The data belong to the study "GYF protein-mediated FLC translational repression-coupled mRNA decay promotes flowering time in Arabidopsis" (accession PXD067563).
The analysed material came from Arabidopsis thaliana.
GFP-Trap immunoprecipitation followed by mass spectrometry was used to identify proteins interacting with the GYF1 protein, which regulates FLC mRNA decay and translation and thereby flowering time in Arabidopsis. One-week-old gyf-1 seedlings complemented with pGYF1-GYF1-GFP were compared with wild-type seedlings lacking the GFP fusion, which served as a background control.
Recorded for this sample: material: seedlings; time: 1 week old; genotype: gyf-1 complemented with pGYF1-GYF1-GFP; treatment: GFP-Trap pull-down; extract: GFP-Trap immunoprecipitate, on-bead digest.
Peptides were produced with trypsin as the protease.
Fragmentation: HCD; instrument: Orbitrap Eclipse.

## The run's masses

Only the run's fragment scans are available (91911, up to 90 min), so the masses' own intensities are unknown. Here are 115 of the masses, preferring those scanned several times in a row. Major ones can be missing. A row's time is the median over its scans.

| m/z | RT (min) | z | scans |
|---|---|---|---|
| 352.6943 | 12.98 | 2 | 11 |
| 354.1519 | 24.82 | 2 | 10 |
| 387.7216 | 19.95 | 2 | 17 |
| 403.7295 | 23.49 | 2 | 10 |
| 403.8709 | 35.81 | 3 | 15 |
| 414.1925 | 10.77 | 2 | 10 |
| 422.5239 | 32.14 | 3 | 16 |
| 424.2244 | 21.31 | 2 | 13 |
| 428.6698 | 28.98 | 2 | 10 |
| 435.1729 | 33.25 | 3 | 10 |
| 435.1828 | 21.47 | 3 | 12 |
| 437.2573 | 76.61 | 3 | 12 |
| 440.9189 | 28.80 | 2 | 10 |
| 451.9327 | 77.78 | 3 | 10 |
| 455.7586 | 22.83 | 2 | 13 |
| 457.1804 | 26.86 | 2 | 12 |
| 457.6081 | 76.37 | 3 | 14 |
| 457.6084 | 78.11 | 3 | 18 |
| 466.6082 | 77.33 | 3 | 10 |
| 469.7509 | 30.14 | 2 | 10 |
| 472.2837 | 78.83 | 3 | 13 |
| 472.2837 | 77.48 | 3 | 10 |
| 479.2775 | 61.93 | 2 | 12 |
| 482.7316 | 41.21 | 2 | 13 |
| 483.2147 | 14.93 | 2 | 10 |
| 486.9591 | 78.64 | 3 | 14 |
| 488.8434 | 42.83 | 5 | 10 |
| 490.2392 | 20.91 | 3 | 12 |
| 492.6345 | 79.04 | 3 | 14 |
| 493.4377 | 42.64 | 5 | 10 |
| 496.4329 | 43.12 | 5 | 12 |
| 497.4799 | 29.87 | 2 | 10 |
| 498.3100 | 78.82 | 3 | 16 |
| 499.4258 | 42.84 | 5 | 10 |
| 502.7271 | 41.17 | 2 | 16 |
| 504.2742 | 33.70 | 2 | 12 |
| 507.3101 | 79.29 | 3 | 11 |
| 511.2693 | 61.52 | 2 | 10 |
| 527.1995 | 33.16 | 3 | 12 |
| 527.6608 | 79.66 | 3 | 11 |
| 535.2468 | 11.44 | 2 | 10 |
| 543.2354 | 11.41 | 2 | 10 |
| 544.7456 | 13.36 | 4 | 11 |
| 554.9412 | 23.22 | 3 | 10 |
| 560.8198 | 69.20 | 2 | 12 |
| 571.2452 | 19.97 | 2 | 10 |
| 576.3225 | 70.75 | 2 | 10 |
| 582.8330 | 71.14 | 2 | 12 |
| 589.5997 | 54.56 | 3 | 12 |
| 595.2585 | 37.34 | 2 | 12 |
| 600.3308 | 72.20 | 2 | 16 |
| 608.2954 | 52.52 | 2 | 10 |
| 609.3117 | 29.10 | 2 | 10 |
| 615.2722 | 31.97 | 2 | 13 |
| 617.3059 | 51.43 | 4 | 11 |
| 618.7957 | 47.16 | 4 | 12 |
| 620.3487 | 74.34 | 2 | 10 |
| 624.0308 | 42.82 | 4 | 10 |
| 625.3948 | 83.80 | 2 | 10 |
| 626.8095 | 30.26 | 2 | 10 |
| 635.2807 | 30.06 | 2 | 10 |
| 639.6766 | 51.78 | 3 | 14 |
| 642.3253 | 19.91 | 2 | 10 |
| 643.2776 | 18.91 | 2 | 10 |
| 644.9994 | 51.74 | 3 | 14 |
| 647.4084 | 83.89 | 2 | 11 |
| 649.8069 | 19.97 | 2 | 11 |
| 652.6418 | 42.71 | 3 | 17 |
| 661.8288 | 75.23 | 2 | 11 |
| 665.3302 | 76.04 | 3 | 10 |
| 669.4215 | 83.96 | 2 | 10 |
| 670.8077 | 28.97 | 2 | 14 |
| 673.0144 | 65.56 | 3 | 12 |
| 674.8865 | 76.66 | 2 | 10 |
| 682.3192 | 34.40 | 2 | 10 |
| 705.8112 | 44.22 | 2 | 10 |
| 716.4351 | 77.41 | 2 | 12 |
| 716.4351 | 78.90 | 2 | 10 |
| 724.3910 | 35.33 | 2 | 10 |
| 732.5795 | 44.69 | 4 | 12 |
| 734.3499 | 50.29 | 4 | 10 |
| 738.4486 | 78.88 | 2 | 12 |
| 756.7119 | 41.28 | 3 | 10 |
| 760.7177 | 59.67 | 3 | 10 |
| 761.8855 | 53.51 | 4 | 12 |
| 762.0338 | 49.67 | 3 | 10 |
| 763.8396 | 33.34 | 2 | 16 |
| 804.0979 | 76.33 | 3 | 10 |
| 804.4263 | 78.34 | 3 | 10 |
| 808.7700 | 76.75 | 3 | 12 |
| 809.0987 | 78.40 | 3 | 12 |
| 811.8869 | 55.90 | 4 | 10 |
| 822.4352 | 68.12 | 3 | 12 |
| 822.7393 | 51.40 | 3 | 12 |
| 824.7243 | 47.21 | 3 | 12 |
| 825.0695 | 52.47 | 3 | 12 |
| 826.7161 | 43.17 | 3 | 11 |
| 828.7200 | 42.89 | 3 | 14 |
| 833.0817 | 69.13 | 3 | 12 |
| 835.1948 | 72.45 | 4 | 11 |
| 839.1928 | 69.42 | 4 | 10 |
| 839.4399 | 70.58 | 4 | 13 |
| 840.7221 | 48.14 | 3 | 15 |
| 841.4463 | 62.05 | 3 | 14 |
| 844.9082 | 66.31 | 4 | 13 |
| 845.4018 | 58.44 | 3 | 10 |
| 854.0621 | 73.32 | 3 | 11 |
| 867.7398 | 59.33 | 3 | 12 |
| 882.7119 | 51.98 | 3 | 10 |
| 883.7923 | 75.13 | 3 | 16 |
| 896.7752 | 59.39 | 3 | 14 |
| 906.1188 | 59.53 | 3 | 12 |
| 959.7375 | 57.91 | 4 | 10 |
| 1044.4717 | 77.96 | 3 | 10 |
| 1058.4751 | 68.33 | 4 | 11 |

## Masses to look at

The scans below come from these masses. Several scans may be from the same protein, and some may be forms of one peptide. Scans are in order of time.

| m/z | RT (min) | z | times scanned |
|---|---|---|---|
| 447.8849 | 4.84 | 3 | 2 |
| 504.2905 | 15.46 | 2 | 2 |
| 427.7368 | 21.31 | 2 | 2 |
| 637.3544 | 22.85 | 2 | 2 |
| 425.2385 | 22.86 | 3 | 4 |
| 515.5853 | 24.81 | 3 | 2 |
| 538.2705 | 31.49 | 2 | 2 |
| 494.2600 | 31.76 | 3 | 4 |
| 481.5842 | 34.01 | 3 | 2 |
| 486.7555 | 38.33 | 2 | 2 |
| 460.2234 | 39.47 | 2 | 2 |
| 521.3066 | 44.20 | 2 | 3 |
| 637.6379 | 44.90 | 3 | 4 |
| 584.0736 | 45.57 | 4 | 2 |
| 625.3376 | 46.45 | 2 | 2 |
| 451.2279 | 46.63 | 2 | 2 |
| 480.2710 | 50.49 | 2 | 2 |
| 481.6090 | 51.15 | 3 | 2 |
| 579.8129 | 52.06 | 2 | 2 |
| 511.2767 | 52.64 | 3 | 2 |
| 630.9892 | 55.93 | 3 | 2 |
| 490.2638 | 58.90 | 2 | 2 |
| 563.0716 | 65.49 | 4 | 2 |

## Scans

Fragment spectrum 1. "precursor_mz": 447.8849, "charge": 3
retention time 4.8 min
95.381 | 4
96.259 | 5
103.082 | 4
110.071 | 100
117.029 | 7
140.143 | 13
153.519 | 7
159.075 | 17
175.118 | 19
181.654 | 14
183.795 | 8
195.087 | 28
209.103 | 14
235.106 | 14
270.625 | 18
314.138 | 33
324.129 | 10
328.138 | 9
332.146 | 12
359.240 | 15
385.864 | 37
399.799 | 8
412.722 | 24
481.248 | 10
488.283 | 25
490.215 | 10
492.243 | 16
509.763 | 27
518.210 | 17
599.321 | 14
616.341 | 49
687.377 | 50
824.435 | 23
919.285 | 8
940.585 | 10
Fragment annotation: immonium H (110.07); y6 (687.38); y5 (616.34); y10^3 (385.86); int. HG (195.09); y9^2 (509.76); y4 (488.28); y7^2 (412.72); y7 (824.44); y1 (175.12); a2 (159.08); b5 (518.21); y3 (359.24); int. AH (209.10); int. HGH (332.15); b3 (324.13); y8^2 (481.25); a5 (490.22); b6^2 (328.14)
Peptide matches:
1. DAHGHHAQEALR [99%]

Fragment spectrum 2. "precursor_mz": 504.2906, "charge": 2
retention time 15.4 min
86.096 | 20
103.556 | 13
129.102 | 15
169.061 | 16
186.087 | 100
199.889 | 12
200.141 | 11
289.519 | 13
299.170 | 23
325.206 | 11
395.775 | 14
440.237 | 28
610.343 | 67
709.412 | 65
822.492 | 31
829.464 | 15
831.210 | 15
Fragment annotation: b2 (186.09); y5 (610.34); y6 (709.41); y7 (822.49); y3 (440.24); b3 (299.17); immonium L/I (86.10); b2-NH3 (169.06)
Peptide matches:
1. GQIVGIHQR [99%]

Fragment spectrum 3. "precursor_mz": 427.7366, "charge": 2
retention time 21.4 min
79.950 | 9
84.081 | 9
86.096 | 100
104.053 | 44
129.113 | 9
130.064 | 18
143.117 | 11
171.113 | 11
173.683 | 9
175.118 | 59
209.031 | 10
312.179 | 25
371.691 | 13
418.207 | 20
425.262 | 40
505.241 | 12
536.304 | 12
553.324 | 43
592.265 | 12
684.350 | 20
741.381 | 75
Fragment annotation: immonium L/I (86.10); y6 (741.38); y1 (175.12); immonium M (104.05); y4 (553.32); y3 (425.26); y2 (312.18); y5 (684.35); y4-NH3 (536.30); a2 (143.12); b2 (171.11); immonium R (129.11)
Peptide matches:
1. LGMQLHR [99%]

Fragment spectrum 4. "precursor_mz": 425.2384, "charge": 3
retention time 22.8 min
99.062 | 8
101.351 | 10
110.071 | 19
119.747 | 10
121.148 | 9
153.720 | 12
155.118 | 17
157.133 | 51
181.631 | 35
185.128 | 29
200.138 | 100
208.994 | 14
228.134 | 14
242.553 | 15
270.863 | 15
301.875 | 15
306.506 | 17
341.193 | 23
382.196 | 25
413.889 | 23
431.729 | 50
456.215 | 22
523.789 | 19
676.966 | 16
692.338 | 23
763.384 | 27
Fragment annotation: a2 (200.14); int. IA-CO (157.13); y8^2 (431.73); int. IA (185.13); y7 (763.38); y7^2 (382.20); y3 (341.19); y6 (692.34); y4 (456.22); y10^2 (523.79); immonium H (110.07); b2 (228.13)
Peptide matches:
1. NIAIVAHVDHGK [99%]

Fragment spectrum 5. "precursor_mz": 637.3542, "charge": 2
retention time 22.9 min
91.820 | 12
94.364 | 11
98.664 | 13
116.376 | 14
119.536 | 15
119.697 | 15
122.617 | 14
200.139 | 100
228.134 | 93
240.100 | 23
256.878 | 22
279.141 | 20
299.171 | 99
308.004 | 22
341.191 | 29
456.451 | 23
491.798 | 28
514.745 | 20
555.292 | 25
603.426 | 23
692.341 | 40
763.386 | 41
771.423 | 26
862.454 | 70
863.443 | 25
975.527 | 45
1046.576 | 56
The same neutral mass as scan 4, at another charge and at about the same time. The peaks in common include scan 4's b2, y3, y6 and y7.
Fragment annotation: a2 (200.14); b3 (299.17); b2 (228.13); y8 (862.45); y10 (1046.58); y9 (975.53); y7 (763.39); y6 (692.34); y3 (341.19); y5 (555.29)
Peptide matches:
1. NIAIVAHVDHGK [99%]

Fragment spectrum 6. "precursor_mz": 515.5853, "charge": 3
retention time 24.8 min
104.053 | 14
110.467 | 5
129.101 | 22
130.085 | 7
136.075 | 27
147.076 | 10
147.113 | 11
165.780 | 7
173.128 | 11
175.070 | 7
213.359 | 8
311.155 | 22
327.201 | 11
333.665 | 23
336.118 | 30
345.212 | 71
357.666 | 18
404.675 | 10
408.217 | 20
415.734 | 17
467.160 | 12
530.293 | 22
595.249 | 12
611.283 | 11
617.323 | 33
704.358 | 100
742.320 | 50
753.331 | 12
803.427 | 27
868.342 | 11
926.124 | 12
Fragment annotation: y7 (704.36); y3 (345.21); b6 (742.32); y6 (617.32); int. DGY (336.12); y8 (803.43); immonium Y (136.08); y5 (530.29); y1-H2O (129.10); immonium M (104.05); int. DGYM (467.16); y1 (147.11); y3-H2O (327.20); b5 (611.28); int. SS-CO (147.08); y1-NH3 (130.09); int. SS (175.07)
Peptide matches:
1. FKDGYMVSSGQPTK [99%]

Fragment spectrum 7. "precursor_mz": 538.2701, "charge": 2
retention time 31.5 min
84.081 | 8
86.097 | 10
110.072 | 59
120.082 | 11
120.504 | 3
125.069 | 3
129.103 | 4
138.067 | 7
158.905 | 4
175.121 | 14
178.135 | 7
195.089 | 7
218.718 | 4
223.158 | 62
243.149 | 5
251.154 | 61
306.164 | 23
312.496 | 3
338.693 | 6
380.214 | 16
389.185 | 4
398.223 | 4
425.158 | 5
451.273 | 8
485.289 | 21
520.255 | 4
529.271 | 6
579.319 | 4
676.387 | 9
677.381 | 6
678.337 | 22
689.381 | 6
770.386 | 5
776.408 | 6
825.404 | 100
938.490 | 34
Fragment annotation: y7 (825.40); a2 (223.16); b2 (251.15); immonium H (110.07); y8 (938.49); y2 (306.16); y6 (678.34); b3-H2O (380.21); y1 (175.12); immonium F (120.08); immonium L/I (86.10); parent-H2O^2 (529.27); b7 (770.39); b3 (398.22)
Peptide matches:
1. HLFGSVEMR [99%]

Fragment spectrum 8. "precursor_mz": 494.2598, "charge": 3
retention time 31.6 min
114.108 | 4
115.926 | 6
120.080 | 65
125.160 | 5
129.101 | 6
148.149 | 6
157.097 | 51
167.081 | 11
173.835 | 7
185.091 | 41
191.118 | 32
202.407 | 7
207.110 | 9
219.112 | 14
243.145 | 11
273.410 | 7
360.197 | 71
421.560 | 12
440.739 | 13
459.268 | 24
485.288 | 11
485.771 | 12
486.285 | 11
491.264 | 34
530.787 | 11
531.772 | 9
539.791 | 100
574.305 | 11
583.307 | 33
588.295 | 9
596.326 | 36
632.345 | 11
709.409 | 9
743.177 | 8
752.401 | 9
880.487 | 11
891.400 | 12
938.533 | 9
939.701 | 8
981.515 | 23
Fragment annotation: y11^2 (539.79); y4 (360.20); immonium F (120.08); int. VG (157.10); int. PS (185.09); y6 (596.33); y10^2 (491.26); y12^2 (583.31); a2 (191.12); y5 (459.27); y10 (981.52); b2 (219.11); y9^2 (440.74); y13^3 (421.56); y12-H2O^2 (574.31); int. PS-H2O (167.08); y9 (880.49); y11-H2O^2 (530.79); y7 (709.41); int. VG-CO (129.10)
Peptide matches:
1. FAPSPTGNLHVGGAR [99%]

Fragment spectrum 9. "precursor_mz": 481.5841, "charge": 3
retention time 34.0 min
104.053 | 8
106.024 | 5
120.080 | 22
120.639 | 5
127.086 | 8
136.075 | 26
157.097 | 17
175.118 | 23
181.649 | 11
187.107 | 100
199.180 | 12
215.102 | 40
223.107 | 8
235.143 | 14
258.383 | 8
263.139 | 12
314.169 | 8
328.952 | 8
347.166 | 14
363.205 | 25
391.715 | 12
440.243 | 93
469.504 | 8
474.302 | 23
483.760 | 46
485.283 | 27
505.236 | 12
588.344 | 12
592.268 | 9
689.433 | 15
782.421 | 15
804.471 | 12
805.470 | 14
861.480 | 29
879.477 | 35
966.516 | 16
Fragment annotation: a2 (187.11); y8^2 (440.24); y9^2 (483.76); b2 (215.10); y8 (879.48); immonium Y (136.08); y6^2 (363.21); y4 (474.30); y1 (175.12); y9 (966.52); y7 (782.42); int. VY-CO (235.14); int. VY (263.14); y7^2 (391.72); y5 (588.34); b3 (314.17)
Peptide matches:
1. DVVYSPGHNLSVR [99%]

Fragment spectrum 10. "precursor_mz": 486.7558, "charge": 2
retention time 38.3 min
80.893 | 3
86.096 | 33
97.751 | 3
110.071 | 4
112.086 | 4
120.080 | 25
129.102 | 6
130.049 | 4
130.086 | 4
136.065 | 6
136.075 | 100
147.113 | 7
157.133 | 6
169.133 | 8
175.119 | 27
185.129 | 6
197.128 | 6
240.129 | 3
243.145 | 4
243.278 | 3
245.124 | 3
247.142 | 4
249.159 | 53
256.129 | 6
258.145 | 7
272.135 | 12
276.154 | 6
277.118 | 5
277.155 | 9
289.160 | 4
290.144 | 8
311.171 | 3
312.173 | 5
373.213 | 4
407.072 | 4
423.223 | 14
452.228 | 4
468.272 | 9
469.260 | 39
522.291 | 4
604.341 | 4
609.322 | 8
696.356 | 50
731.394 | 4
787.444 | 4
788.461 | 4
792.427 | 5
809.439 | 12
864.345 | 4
Fragment annotation: immonium Y (136.08); a2 (249.16); y6 (696.36); immonium L/I (86.10); immonium F (120.08); y3 (423.22); y7 (809.44); b2 (277.16); y5 (609.32); y1 (147.11); y2-H2O (258.15); y1-H2O (129.10); y2 (276.15); int. FE (277.12); y1-NH3 (130.09); y4 (522.29); int. VF (247.14)
Peptide matches:
1. YLSSVFEK [99%]

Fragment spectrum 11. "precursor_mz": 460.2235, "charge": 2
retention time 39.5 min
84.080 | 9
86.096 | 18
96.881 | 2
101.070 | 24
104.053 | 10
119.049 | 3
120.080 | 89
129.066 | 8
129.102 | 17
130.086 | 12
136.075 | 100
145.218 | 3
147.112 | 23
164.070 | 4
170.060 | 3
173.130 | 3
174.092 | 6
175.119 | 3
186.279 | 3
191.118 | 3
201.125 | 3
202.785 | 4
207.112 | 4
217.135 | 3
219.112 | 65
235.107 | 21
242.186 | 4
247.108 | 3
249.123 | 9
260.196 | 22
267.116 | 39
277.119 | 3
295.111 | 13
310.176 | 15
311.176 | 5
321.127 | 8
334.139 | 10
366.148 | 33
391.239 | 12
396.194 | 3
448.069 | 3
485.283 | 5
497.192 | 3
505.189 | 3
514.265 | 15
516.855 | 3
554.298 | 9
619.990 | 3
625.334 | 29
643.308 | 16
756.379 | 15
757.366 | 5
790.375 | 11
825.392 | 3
Fragment annotation: immonium Y (136.08); a2 (267.12); b3 (366.15); y5 (625.33); y1 (147.11); y2 (260.20); int. AY (235.11); immonium L/I (86.10); y1-H2O (129.10); y6 (756.38); b2 (295.11); y1-NH3 (130.09); y3 (391.24); immonium M (104.05); y4 (554.30); immonium K-NH3 (84.08); int. AY-CO (207.11); y2-H2O (242.19)
Peptide matches:
1. YMAYMLK [99%]

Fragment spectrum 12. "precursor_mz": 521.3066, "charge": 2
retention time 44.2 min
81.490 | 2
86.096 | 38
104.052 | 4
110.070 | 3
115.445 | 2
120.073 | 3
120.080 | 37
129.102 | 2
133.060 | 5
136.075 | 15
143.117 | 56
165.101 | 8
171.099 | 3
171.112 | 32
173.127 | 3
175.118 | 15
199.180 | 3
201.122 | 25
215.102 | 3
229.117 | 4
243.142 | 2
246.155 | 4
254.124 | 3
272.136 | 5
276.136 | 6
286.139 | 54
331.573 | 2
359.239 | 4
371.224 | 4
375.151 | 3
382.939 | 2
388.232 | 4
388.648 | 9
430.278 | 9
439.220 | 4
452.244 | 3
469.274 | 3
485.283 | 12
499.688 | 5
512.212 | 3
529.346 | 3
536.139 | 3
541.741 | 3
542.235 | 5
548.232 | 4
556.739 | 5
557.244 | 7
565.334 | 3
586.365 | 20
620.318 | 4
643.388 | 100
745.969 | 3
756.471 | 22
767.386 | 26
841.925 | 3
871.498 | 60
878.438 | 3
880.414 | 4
Fragment annotation: y7 (643.39); y9 (871.50); a2 (143.12); b3 (286.14); immonium L/I (86.10); b2 (171.11); int. DI-CO (201.12); y8 (756.47); y6 (586.37); y1 (175.12); y4 (430.28); y2 (246.16); int. DI (229.12); y3 (359.24); y5 (529.35); int. VD (215.10)
Peptide matches:
1. AVDIGGVAIAR [99%]

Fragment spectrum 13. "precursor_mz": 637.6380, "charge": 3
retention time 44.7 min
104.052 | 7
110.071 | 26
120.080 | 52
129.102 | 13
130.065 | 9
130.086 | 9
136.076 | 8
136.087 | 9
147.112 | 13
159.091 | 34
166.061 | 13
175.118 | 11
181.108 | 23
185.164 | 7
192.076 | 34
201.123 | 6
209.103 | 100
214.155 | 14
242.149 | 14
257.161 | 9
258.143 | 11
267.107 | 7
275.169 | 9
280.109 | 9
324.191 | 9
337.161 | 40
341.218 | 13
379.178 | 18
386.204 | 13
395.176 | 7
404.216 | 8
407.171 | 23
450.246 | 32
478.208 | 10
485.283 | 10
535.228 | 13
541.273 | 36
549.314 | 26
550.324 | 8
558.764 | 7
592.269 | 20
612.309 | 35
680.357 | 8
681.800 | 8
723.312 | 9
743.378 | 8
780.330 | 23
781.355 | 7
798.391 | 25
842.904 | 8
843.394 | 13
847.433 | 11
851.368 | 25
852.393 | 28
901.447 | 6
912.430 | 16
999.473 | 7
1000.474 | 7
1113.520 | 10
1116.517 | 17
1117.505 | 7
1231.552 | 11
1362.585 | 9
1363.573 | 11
Fragment annotation: b2 (209.10); immonium F (120.08); b3 (337.16); y4 (541.27); y5 (612.31); immonium W (159.09); b4 (450.25); b8 (852.39); b5 (549.31); immonium H (110.07); y6 (798.39); a2 (181.11); y9 (1116.52); y7 (912.43); int. QL-CO (214.16); int. QL (242.15); int. QLV (341.22); y1 (147.11); y3-H2O (386.20); y14-NH3^2 (843.39); y1-H2O (129.10); y10 (1231.55); y2-NH3 (258.14); b10 (1113.52); y2 (275.17); y2-H2O (257.16); y11 (1362.59); y1-NH3 (130.09); y11^2 (681.80); y3 (404.22); b6 (680.36); y14-H2O^2 (842.90); immonium M (104.05); int. HE (267.11); b9 iso1 (1000.47); y9^2 (558.76); y6-NH3 (781.36); b9 (999.47)
Peptide matches:
1. AHQLVMDGFNWAHEQK [99%]

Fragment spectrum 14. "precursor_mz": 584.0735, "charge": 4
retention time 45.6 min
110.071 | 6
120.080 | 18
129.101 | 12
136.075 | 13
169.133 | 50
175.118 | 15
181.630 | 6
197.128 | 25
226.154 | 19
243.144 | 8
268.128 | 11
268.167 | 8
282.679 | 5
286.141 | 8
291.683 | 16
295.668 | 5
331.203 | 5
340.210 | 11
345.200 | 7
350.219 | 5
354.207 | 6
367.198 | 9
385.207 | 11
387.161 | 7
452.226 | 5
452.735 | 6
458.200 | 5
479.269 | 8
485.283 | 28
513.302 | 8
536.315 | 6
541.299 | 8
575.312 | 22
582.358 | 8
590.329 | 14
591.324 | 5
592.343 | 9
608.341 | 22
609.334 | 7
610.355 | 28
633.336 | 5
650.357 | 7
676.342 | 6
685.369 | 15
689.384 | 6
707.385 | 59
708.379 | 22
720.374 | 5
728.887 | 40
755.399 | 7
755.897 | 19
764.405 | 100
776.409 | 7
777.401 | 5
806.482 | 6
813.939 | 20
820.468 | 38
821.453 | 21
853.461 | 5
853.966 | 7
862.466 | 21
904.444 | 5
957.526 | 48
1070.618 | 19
Fragment annotation: y14^2 (764.41); y6 (707.39); int. VP-CO (169.13); y8 (957.53); y13^2 (728.89); y7 (820.47); b6 (610.36); int. VP (197.13); y17^3 (608.34); y16^3 (575.31); y16^2 (862.47); b16^2 (813.94); y14-NH3^2 (755.90); b2 (226.15); y9 (1070.62); y1 (175.12); y12^2 (685.37); immonium Y (136.08); int. PTSV (385.21); int. PTS-H2O (268.13); b6-H2O (592.34); int. PVA (268.17); a6 (582.36); int. PTS (286.14); y8^2 (479.27); int. SGNQ (387.16); b7-H2O^2 (345.20); y5 (650.36); y16-NH3^2 (853.97); y14-H2O^2 (755.40); y4 (536.32); b8 (806.48); b7^2 (354.21); immonium H (110.07); y13-NH3^2 (720.37); y5-NH3 (633.34); y10-NH3^2 (591.32); y16-H2O^2 (853.46)
Peptide matches:
1. PKPTSVPVASGNQLHIGNYVVR [99%]

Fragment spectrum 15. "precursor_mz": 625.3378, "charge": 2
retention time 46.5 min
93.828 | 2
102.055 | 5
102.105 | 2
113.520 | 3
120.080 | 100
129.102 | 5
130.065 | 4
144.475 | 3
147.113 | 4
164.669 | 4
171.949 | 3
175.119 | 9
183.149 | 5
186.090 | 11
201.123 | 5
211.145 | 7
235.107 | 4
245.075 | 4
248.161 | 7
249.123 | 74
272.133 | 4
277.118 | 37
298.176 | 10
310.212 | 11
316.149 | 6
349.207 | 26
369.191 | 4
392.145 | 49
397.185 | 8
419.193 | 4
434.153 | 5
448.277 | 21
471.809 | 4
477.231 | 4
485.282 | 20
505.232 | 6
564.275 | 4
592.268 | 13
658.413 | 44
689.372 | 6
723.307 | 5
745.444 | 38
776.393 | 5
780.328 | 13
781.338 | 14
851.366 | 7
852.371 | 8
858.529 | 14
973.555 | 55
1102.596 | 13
Fragment annotation: immonium F (120.08); a2 (249.12); y9 (973.56); b3 (392.15); y6 (658.41); y7 (745.44); b2 (277.12); y3 (349.21); y4 (448.28); y8 (858.53); y10 (1102.60); int. PIV (310.21); int. LSP (298.18); int. PI (211.15); y2 (248.16); b4 (505.23); int. DLS (316.15); immonium E (102.06); int. PI-CO (183.15); y1-H2O (129.10); int. LS (201.12); y1 (147.11); a4 (477.23); int. ED (245.08)
Peptide matches:
1. FEDLSPIVTTK [99%]

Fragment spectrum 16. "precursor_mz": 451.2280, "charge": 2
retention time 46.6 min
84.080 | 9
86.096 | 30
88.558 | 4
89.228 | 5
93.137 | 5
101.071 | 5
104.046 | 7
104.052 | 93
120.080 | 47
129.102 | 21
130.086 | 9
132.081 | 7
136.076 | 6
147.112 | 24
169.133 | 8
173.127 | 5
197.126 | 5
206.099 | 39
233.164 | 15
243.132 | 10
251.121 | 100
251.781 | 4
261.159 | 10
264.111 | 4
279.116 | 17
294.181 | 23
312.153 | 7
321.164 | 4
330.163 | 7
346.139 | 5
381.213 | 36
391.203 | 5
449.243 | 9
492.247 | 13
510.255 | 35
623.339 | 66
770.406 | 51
Fragment annotation: a2 (251.12); immonium M (104.05); y5 (623.34); y6 (770.41); immonium F (120.08); y3 (381.21); y4 (510.26); immonium L/I (86.10); y1 (147.11); y2 (294.18); y1-H2O (129.10); b2 (279.12); int. FI-CO (233.16); y4-H2O (492.25); int. FI (261.16); int. IE (243.13); immonium K-NH3 (84.08); y1-NH3 (130.09); int. IES-H2O (312.15); int. IES (330.16)
Peptide matches:
1. MFIESFK [99%]

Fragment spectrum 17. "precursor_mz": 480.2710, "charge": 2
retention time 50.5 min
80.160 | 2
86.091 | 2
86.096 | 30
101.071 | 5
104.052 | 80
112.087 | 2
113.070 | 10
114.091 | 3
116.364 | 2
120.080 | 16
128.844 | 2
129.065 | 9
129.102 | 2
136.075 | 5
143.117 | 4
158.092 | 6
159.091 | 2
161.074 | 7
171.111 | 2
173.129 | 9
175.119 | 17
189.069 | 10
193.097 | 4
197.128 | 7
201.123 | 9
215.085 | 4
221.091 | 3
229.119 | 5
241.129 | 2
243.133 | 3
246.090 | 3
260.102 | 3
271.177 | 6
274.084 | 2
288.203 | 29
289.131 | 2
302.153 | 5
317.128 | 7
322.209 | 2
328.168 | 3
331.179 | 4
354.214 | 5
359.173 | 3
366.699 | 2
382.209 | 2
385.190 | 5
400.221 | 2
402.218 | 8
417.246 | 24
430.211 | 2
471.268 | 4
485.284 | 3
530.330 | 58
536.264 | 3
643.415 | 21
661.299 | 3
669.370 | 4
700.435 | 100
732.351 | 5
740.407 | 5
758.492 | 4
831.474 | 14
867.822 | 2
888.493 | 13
Fragment annotation: y6 (700.44); immonium M (104.05); y4 (530.33); immonium L/I (86.10); y2 (288.20); y3 (417.25); y5 (643.42); y1 (175.12); y7 (831.47); y8 (888.49); int. GM (189.07); b2 (129.07); a5 (402.22); int. GM-CO (161.07); b4 (317.13); y1-NH3 (158.09); y2-NH3 (271.18); int. MGL (302.15); a2 (101.07); int. GL-CO (143.12); parent-H2O^2 (471.27); int. GMG (246.09); int. IE (243.13); int. GMGL (359.17); b3 (260.10); int. GL (171.11); y3-NH3 (400.22); b5 (430.21); immonium R-NH3 (112.09); y5^2 (322.21); a4 (289.13)
Peptide matches:
1. AGMGLIELR [99%]

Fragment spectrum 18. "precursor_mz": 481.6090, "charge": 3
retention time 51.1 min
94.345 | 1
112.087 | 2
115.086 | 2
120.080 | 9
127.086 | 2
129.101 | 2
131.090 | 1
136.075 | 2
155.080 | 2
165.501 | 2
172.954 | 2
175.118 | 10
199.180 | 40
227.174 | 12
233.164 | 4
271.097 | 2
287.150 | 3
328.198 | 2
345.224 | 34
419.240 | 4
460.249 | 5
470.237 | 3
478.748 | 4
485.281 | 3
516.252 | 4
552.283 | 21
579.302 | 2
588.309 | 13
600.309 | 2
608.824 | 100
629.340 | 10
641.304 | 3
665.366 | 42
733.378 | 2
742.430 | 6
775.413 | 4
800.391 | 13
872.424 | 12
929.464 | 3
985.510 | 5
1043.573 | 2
Fragment annotation: y10^2 (608.82); y11^2 (665.37); a2 (199.18); y3 (345.22); y9^2 (552.28); y5 (588.31); y7 (800.39); b2 (227.17); y1 (175.12); immonium F (120.08); y4 (460.25); int. FRPD (516.25); y8^2 (478.75); y8-NH3^2 (470.24); y3-NH3 (328.20); y10-NH3^2 (600.31); immonium R-NH3 (112.09)
Peptide matches:
1. ILLFRPDQN[Deamidated]GLR [99%]

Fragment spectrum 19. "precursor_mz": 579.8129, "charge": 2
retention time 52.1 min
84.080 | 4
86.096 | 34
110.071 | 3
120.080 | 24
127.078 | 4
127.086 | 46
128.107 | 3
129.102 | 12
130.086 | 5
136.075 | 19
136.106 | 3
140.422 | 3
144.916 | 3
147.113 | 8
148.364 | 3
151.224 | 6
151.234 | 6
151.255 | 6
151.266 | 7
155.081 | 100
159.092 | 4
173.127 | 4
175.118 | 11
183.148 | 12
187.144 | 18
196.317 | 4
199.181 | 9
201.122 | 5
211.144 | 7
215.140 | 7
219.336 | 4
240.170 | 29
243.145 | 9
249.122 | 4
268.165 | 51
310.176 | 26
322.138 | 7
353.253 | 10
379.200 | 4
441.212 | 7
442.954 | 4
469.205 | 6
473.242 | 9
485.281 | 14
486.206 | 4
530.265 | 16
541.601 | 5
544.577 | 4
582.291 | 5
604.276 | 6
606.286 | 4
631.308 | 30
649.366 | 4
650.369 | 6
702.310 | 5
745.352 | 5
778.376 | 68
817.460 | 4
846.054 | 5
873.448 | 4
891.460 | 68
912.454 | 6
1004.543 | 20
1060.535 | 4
Fragment annotation: b2 (155.08); y6 (778.38); y7 (891.46); b3 (268.17); a2 (127.09); immonium L/I (86.10); y5 (631.31); a3 (240.17); y2 (310.18); immonium F (120.08); y8 (1004.54); immonium Y (136.08); y4 (530.27); int. PI-CO (183.15); y1-H2O (129.10); y3 (473.24); y1 (147.11); int. TGY (322.14); int. PI (211.14); int. FTGY (469.21); y1-NH3 (130.09); int. FT (249.12); y7-H2O (873.45); immonium K-NH3 (84.08)
Peptide matches:
1. GPIIFTGYYK [99%]

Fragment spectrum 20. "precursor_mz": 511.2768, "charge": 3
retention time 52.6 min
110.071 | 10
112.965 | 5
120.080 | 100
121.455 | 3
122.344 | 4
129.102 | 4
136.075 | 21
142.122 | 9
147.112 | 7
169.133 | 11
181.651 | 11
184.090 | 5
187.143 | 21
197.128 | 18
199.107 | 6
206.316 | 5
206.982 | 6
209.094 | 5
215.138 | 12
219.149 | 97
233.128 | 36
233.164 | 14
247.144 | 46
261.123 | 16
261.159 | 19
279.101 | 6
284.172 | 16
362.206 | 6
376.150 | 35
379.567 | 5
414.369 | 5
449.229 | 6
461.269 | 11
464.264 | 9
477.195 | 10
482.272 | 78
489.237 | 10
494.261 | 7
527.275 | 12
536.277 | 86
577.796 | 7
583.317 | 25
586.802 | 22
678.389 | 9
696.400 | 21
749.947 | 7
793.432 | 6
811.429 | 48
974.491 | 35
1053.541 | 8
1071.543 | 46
Fragment annotation: immonium F (120.08); a2 (219.15); y9^2 (536.28); y4 (482.27); y7 (811.43); b2 (247.14); y9 (1071.54); y4-NH3^2 (233.13); y8 (974.49); int. PYD (376.15); y5 (583.32); y10^2 (586.80); y6 (696.40); int. LT-CO (187.14); immonium Y (136.08); int. FL (261.16); int. LT-H2O (197.13); int. PY (261.12); y2 (284.17); int. FL-CO (233.16); int. LT (215.14); y9-H2O^2 (527.28); b4 (461.27); int. PYDL (489.24); int. TPYD (477.20); immonium H (110.07); y4-H2O (464.26); y6-H2O (678.39); y9-H2O (1053.54); y1 (147.11); y10-H2O^2 (577.80); int. TP (199.11); int. FLT (362.21); y1-H2O (129.10)
Peptide matches:
1. VFLTPYDLTPTHK [99%]

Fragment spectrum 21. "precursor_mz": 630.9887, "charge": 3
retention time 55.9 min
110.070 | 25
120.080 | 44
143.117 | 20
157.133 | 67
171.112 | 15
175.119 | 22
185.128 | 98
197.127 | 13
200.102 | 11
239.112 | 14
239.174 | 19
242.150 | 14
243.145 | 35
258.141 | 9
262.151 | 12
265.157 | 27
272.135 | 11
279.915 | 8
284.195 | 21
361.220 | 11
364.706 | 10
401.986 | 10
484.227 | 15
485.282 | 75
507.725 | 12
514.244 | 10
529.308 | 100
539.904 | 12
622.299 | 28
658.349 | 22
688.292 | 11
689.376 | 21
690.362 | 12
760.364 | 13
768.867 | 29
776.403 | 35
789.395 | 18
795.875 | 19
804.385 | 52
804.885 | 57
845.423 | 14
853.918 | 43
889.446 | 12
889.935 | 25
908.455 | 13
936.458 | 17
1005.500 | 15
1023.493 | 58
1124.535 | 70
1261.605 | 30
Fragment annotation: y5 (529.31); b2 (185.13); y10 (1124.54); a2 (157.13); y9 (1023.49); y15^2 iso1 (804.89); y15^2 (804.39); immonium F (120.08); y16^2 (853.92); y11 (1261.61); y14^2 (768.87); y11-H2O^2 (622.30); y5^2 (265.16); immonium H (110.07); y1 (175.12); y6 (658.35); b3 (284.20); int. AV-CO (143.12); y15-NH3^2 (795.88); y7 (789.40); y8 (936.46); int. AV (171.11); int. HT (239.11); int. AVA (242.15); y14-NH3^2 (760.36); y17^2 (889.45); y2 (262.15); y3 (361.22); int. AGA (200.10)
Peptide matches:
1. LAVAGAFHTSFMEPAVSR [99%]

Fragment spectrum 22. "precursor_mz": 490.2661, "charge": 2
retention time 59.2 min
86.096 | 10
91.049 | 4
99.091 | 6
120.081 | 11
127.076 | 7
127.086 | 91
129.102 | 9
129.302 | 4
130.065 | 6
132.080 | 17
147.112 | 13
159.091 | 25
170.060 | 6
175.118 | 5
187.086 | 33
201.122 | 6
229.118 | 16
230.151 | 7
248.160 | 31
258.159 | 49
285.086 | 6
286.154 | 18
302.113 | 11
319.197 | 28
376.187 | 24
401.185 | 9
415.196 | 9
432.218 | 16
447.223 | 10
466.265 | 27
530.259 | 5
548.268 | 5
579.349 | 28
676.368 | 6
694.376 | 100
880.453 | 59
Fragment annotation: y6 (694.38); y7 (880.45); a2 (258.16); y2 (248.16); y5 (579.35); y3 (319.20); y4 (466.27); immonium W (159.09); int. DLF (376.19); b2 (286.15); y7-NH3^2 (432.22); int. DL (229.12); y1 (147.11); immonium F (120.08); int. WD (302.11); int. DLFA (447.22); immonium L/I (86.10); int. WDL (415.20); y1-H2O (129.10); b3 (401.19); y2-H2O (230.15); int. DL-CO (201.12); y6-H2O (676.37)
Peptide matches:
1. VWDLFATK [99%]

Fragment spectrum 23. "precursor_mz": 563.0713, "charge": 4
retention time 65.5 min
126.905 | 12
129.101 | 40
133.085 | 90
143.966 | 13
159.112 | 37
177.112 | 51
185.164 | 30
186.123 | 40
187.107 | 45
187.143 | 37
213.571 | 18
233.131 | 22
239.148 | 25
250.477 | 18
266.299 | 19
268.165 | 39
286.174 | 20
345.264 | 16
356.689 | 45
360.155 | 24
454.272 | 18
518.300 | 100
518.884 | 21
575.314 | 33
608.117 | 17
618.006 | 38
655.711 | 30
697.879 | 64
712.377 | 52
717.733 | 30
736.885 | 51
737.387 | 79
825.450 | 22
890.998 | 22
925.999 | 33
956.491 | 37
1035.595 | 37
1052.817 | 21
Fragment annotation: y9^2 (518.30); y12^2 (697.88); y6 (712.38); y6^2 (356.69); b2 (187.11); b3-H2O (268.17); y9 (1035.60); a2 (159.11); y17^2 (926.00); y5 (575.31); int. PFD (360.16); y7 (825.45); b3 (286.17)
Peptide matches:
1. VSVIATVGKPFDPLLHEAISR [90%]

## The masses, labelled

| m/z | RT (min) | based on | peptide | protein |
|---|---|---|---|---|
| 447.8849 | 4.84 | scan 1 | DAHGHHAQEALR | RPL10A (or a close relative) |
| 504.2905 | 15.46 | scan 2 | GQIVGIHQR | SVR3 |
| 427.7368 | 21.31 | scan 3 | LGMQLHR | At3g58140 |
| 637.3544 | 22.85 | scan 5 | NIAIVAHVDHGK | SVR3 |
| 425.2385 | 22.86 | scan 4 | NIAIVAHVDHGK | SVR3 |
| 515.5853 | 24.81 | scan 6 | FKDGYMVSSGQPTK | RPS3A (or a close relative) |
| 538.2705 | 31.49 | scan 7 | HLFGSVEMR | At3g58140 |
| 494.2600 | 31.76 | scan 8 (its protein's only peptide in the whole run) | FAPSPTGNLHVGGAR | OVA3 (rests on one peptide) |
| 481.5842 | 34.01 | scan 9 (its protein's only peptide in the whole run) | DVVYSPGHNLSVR | CXE4 (rests on one peptide) |
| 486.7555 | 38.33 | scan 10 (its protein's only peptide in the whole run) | YLSSVFEK | Proteasome assembly chaperone 2 (A0A5S9XDH9) (rests on one peptide) |
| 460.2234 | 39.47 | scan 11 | YMAYMLK | GAPCP1 |
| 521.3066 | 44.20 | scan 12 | AVDIGGVAIAR | At3g58140 |
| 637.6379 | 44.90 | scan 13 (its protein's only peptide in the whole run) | AHQLVMDGFNWAHEQK | PP2A4 (rests on one peptide) |
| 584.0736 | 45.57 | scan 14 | PKPTSVPVASGNQLHIGNYVVR | AED3 |
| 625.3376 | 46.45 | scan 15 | FEDLSPIVTTK | At3g58140 |
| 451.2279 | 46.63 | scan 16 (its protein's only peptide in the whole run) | MFIESFK | IPS2 (or a close relative) (rests on one peptide) |
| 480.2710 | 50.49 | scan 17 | AGMGLIELR | PHB3 (or a close relative) |
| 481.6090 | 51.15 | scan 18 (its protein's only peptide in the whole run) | ILLFRPDQN[Deamidated]GLR | BCAT4 (rests on one peptide) |
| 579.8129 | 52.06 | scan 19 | GPIIFTGYYK | LACS6 |
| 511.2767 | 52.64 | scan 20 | VFLTPYDLTPTHK | VPS26A |
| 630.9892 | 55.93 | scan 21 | LAVAGAFHTSFMEPAVSR | hypothetical protein (A0A5S9X2M9) |
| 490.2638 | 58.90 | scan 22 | VWDLFATK | CCT8 |
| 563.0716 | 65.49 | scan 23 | VSVIATVGKPFDPLLHEAISR | GrpE protein homolog (A0A5S9WM58) |

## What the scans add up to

- Scans 2, 4 and 5: 2 peptides of Putative elongation factor TypA-like SVR3, chloroplastic (SVR3, F4K410). These scans cover residues 84-95 and 598-606 of its 675 residues.
- Scans 3, 7, 12 and 15: 4 peptides of Phenylalanine--tRNA ligase, chloroplastic/mitochondrial (At3g58140, Q94K73). These scans cover residues 54-64, 85-91, 119-129 and 236-244 of its 429 residues.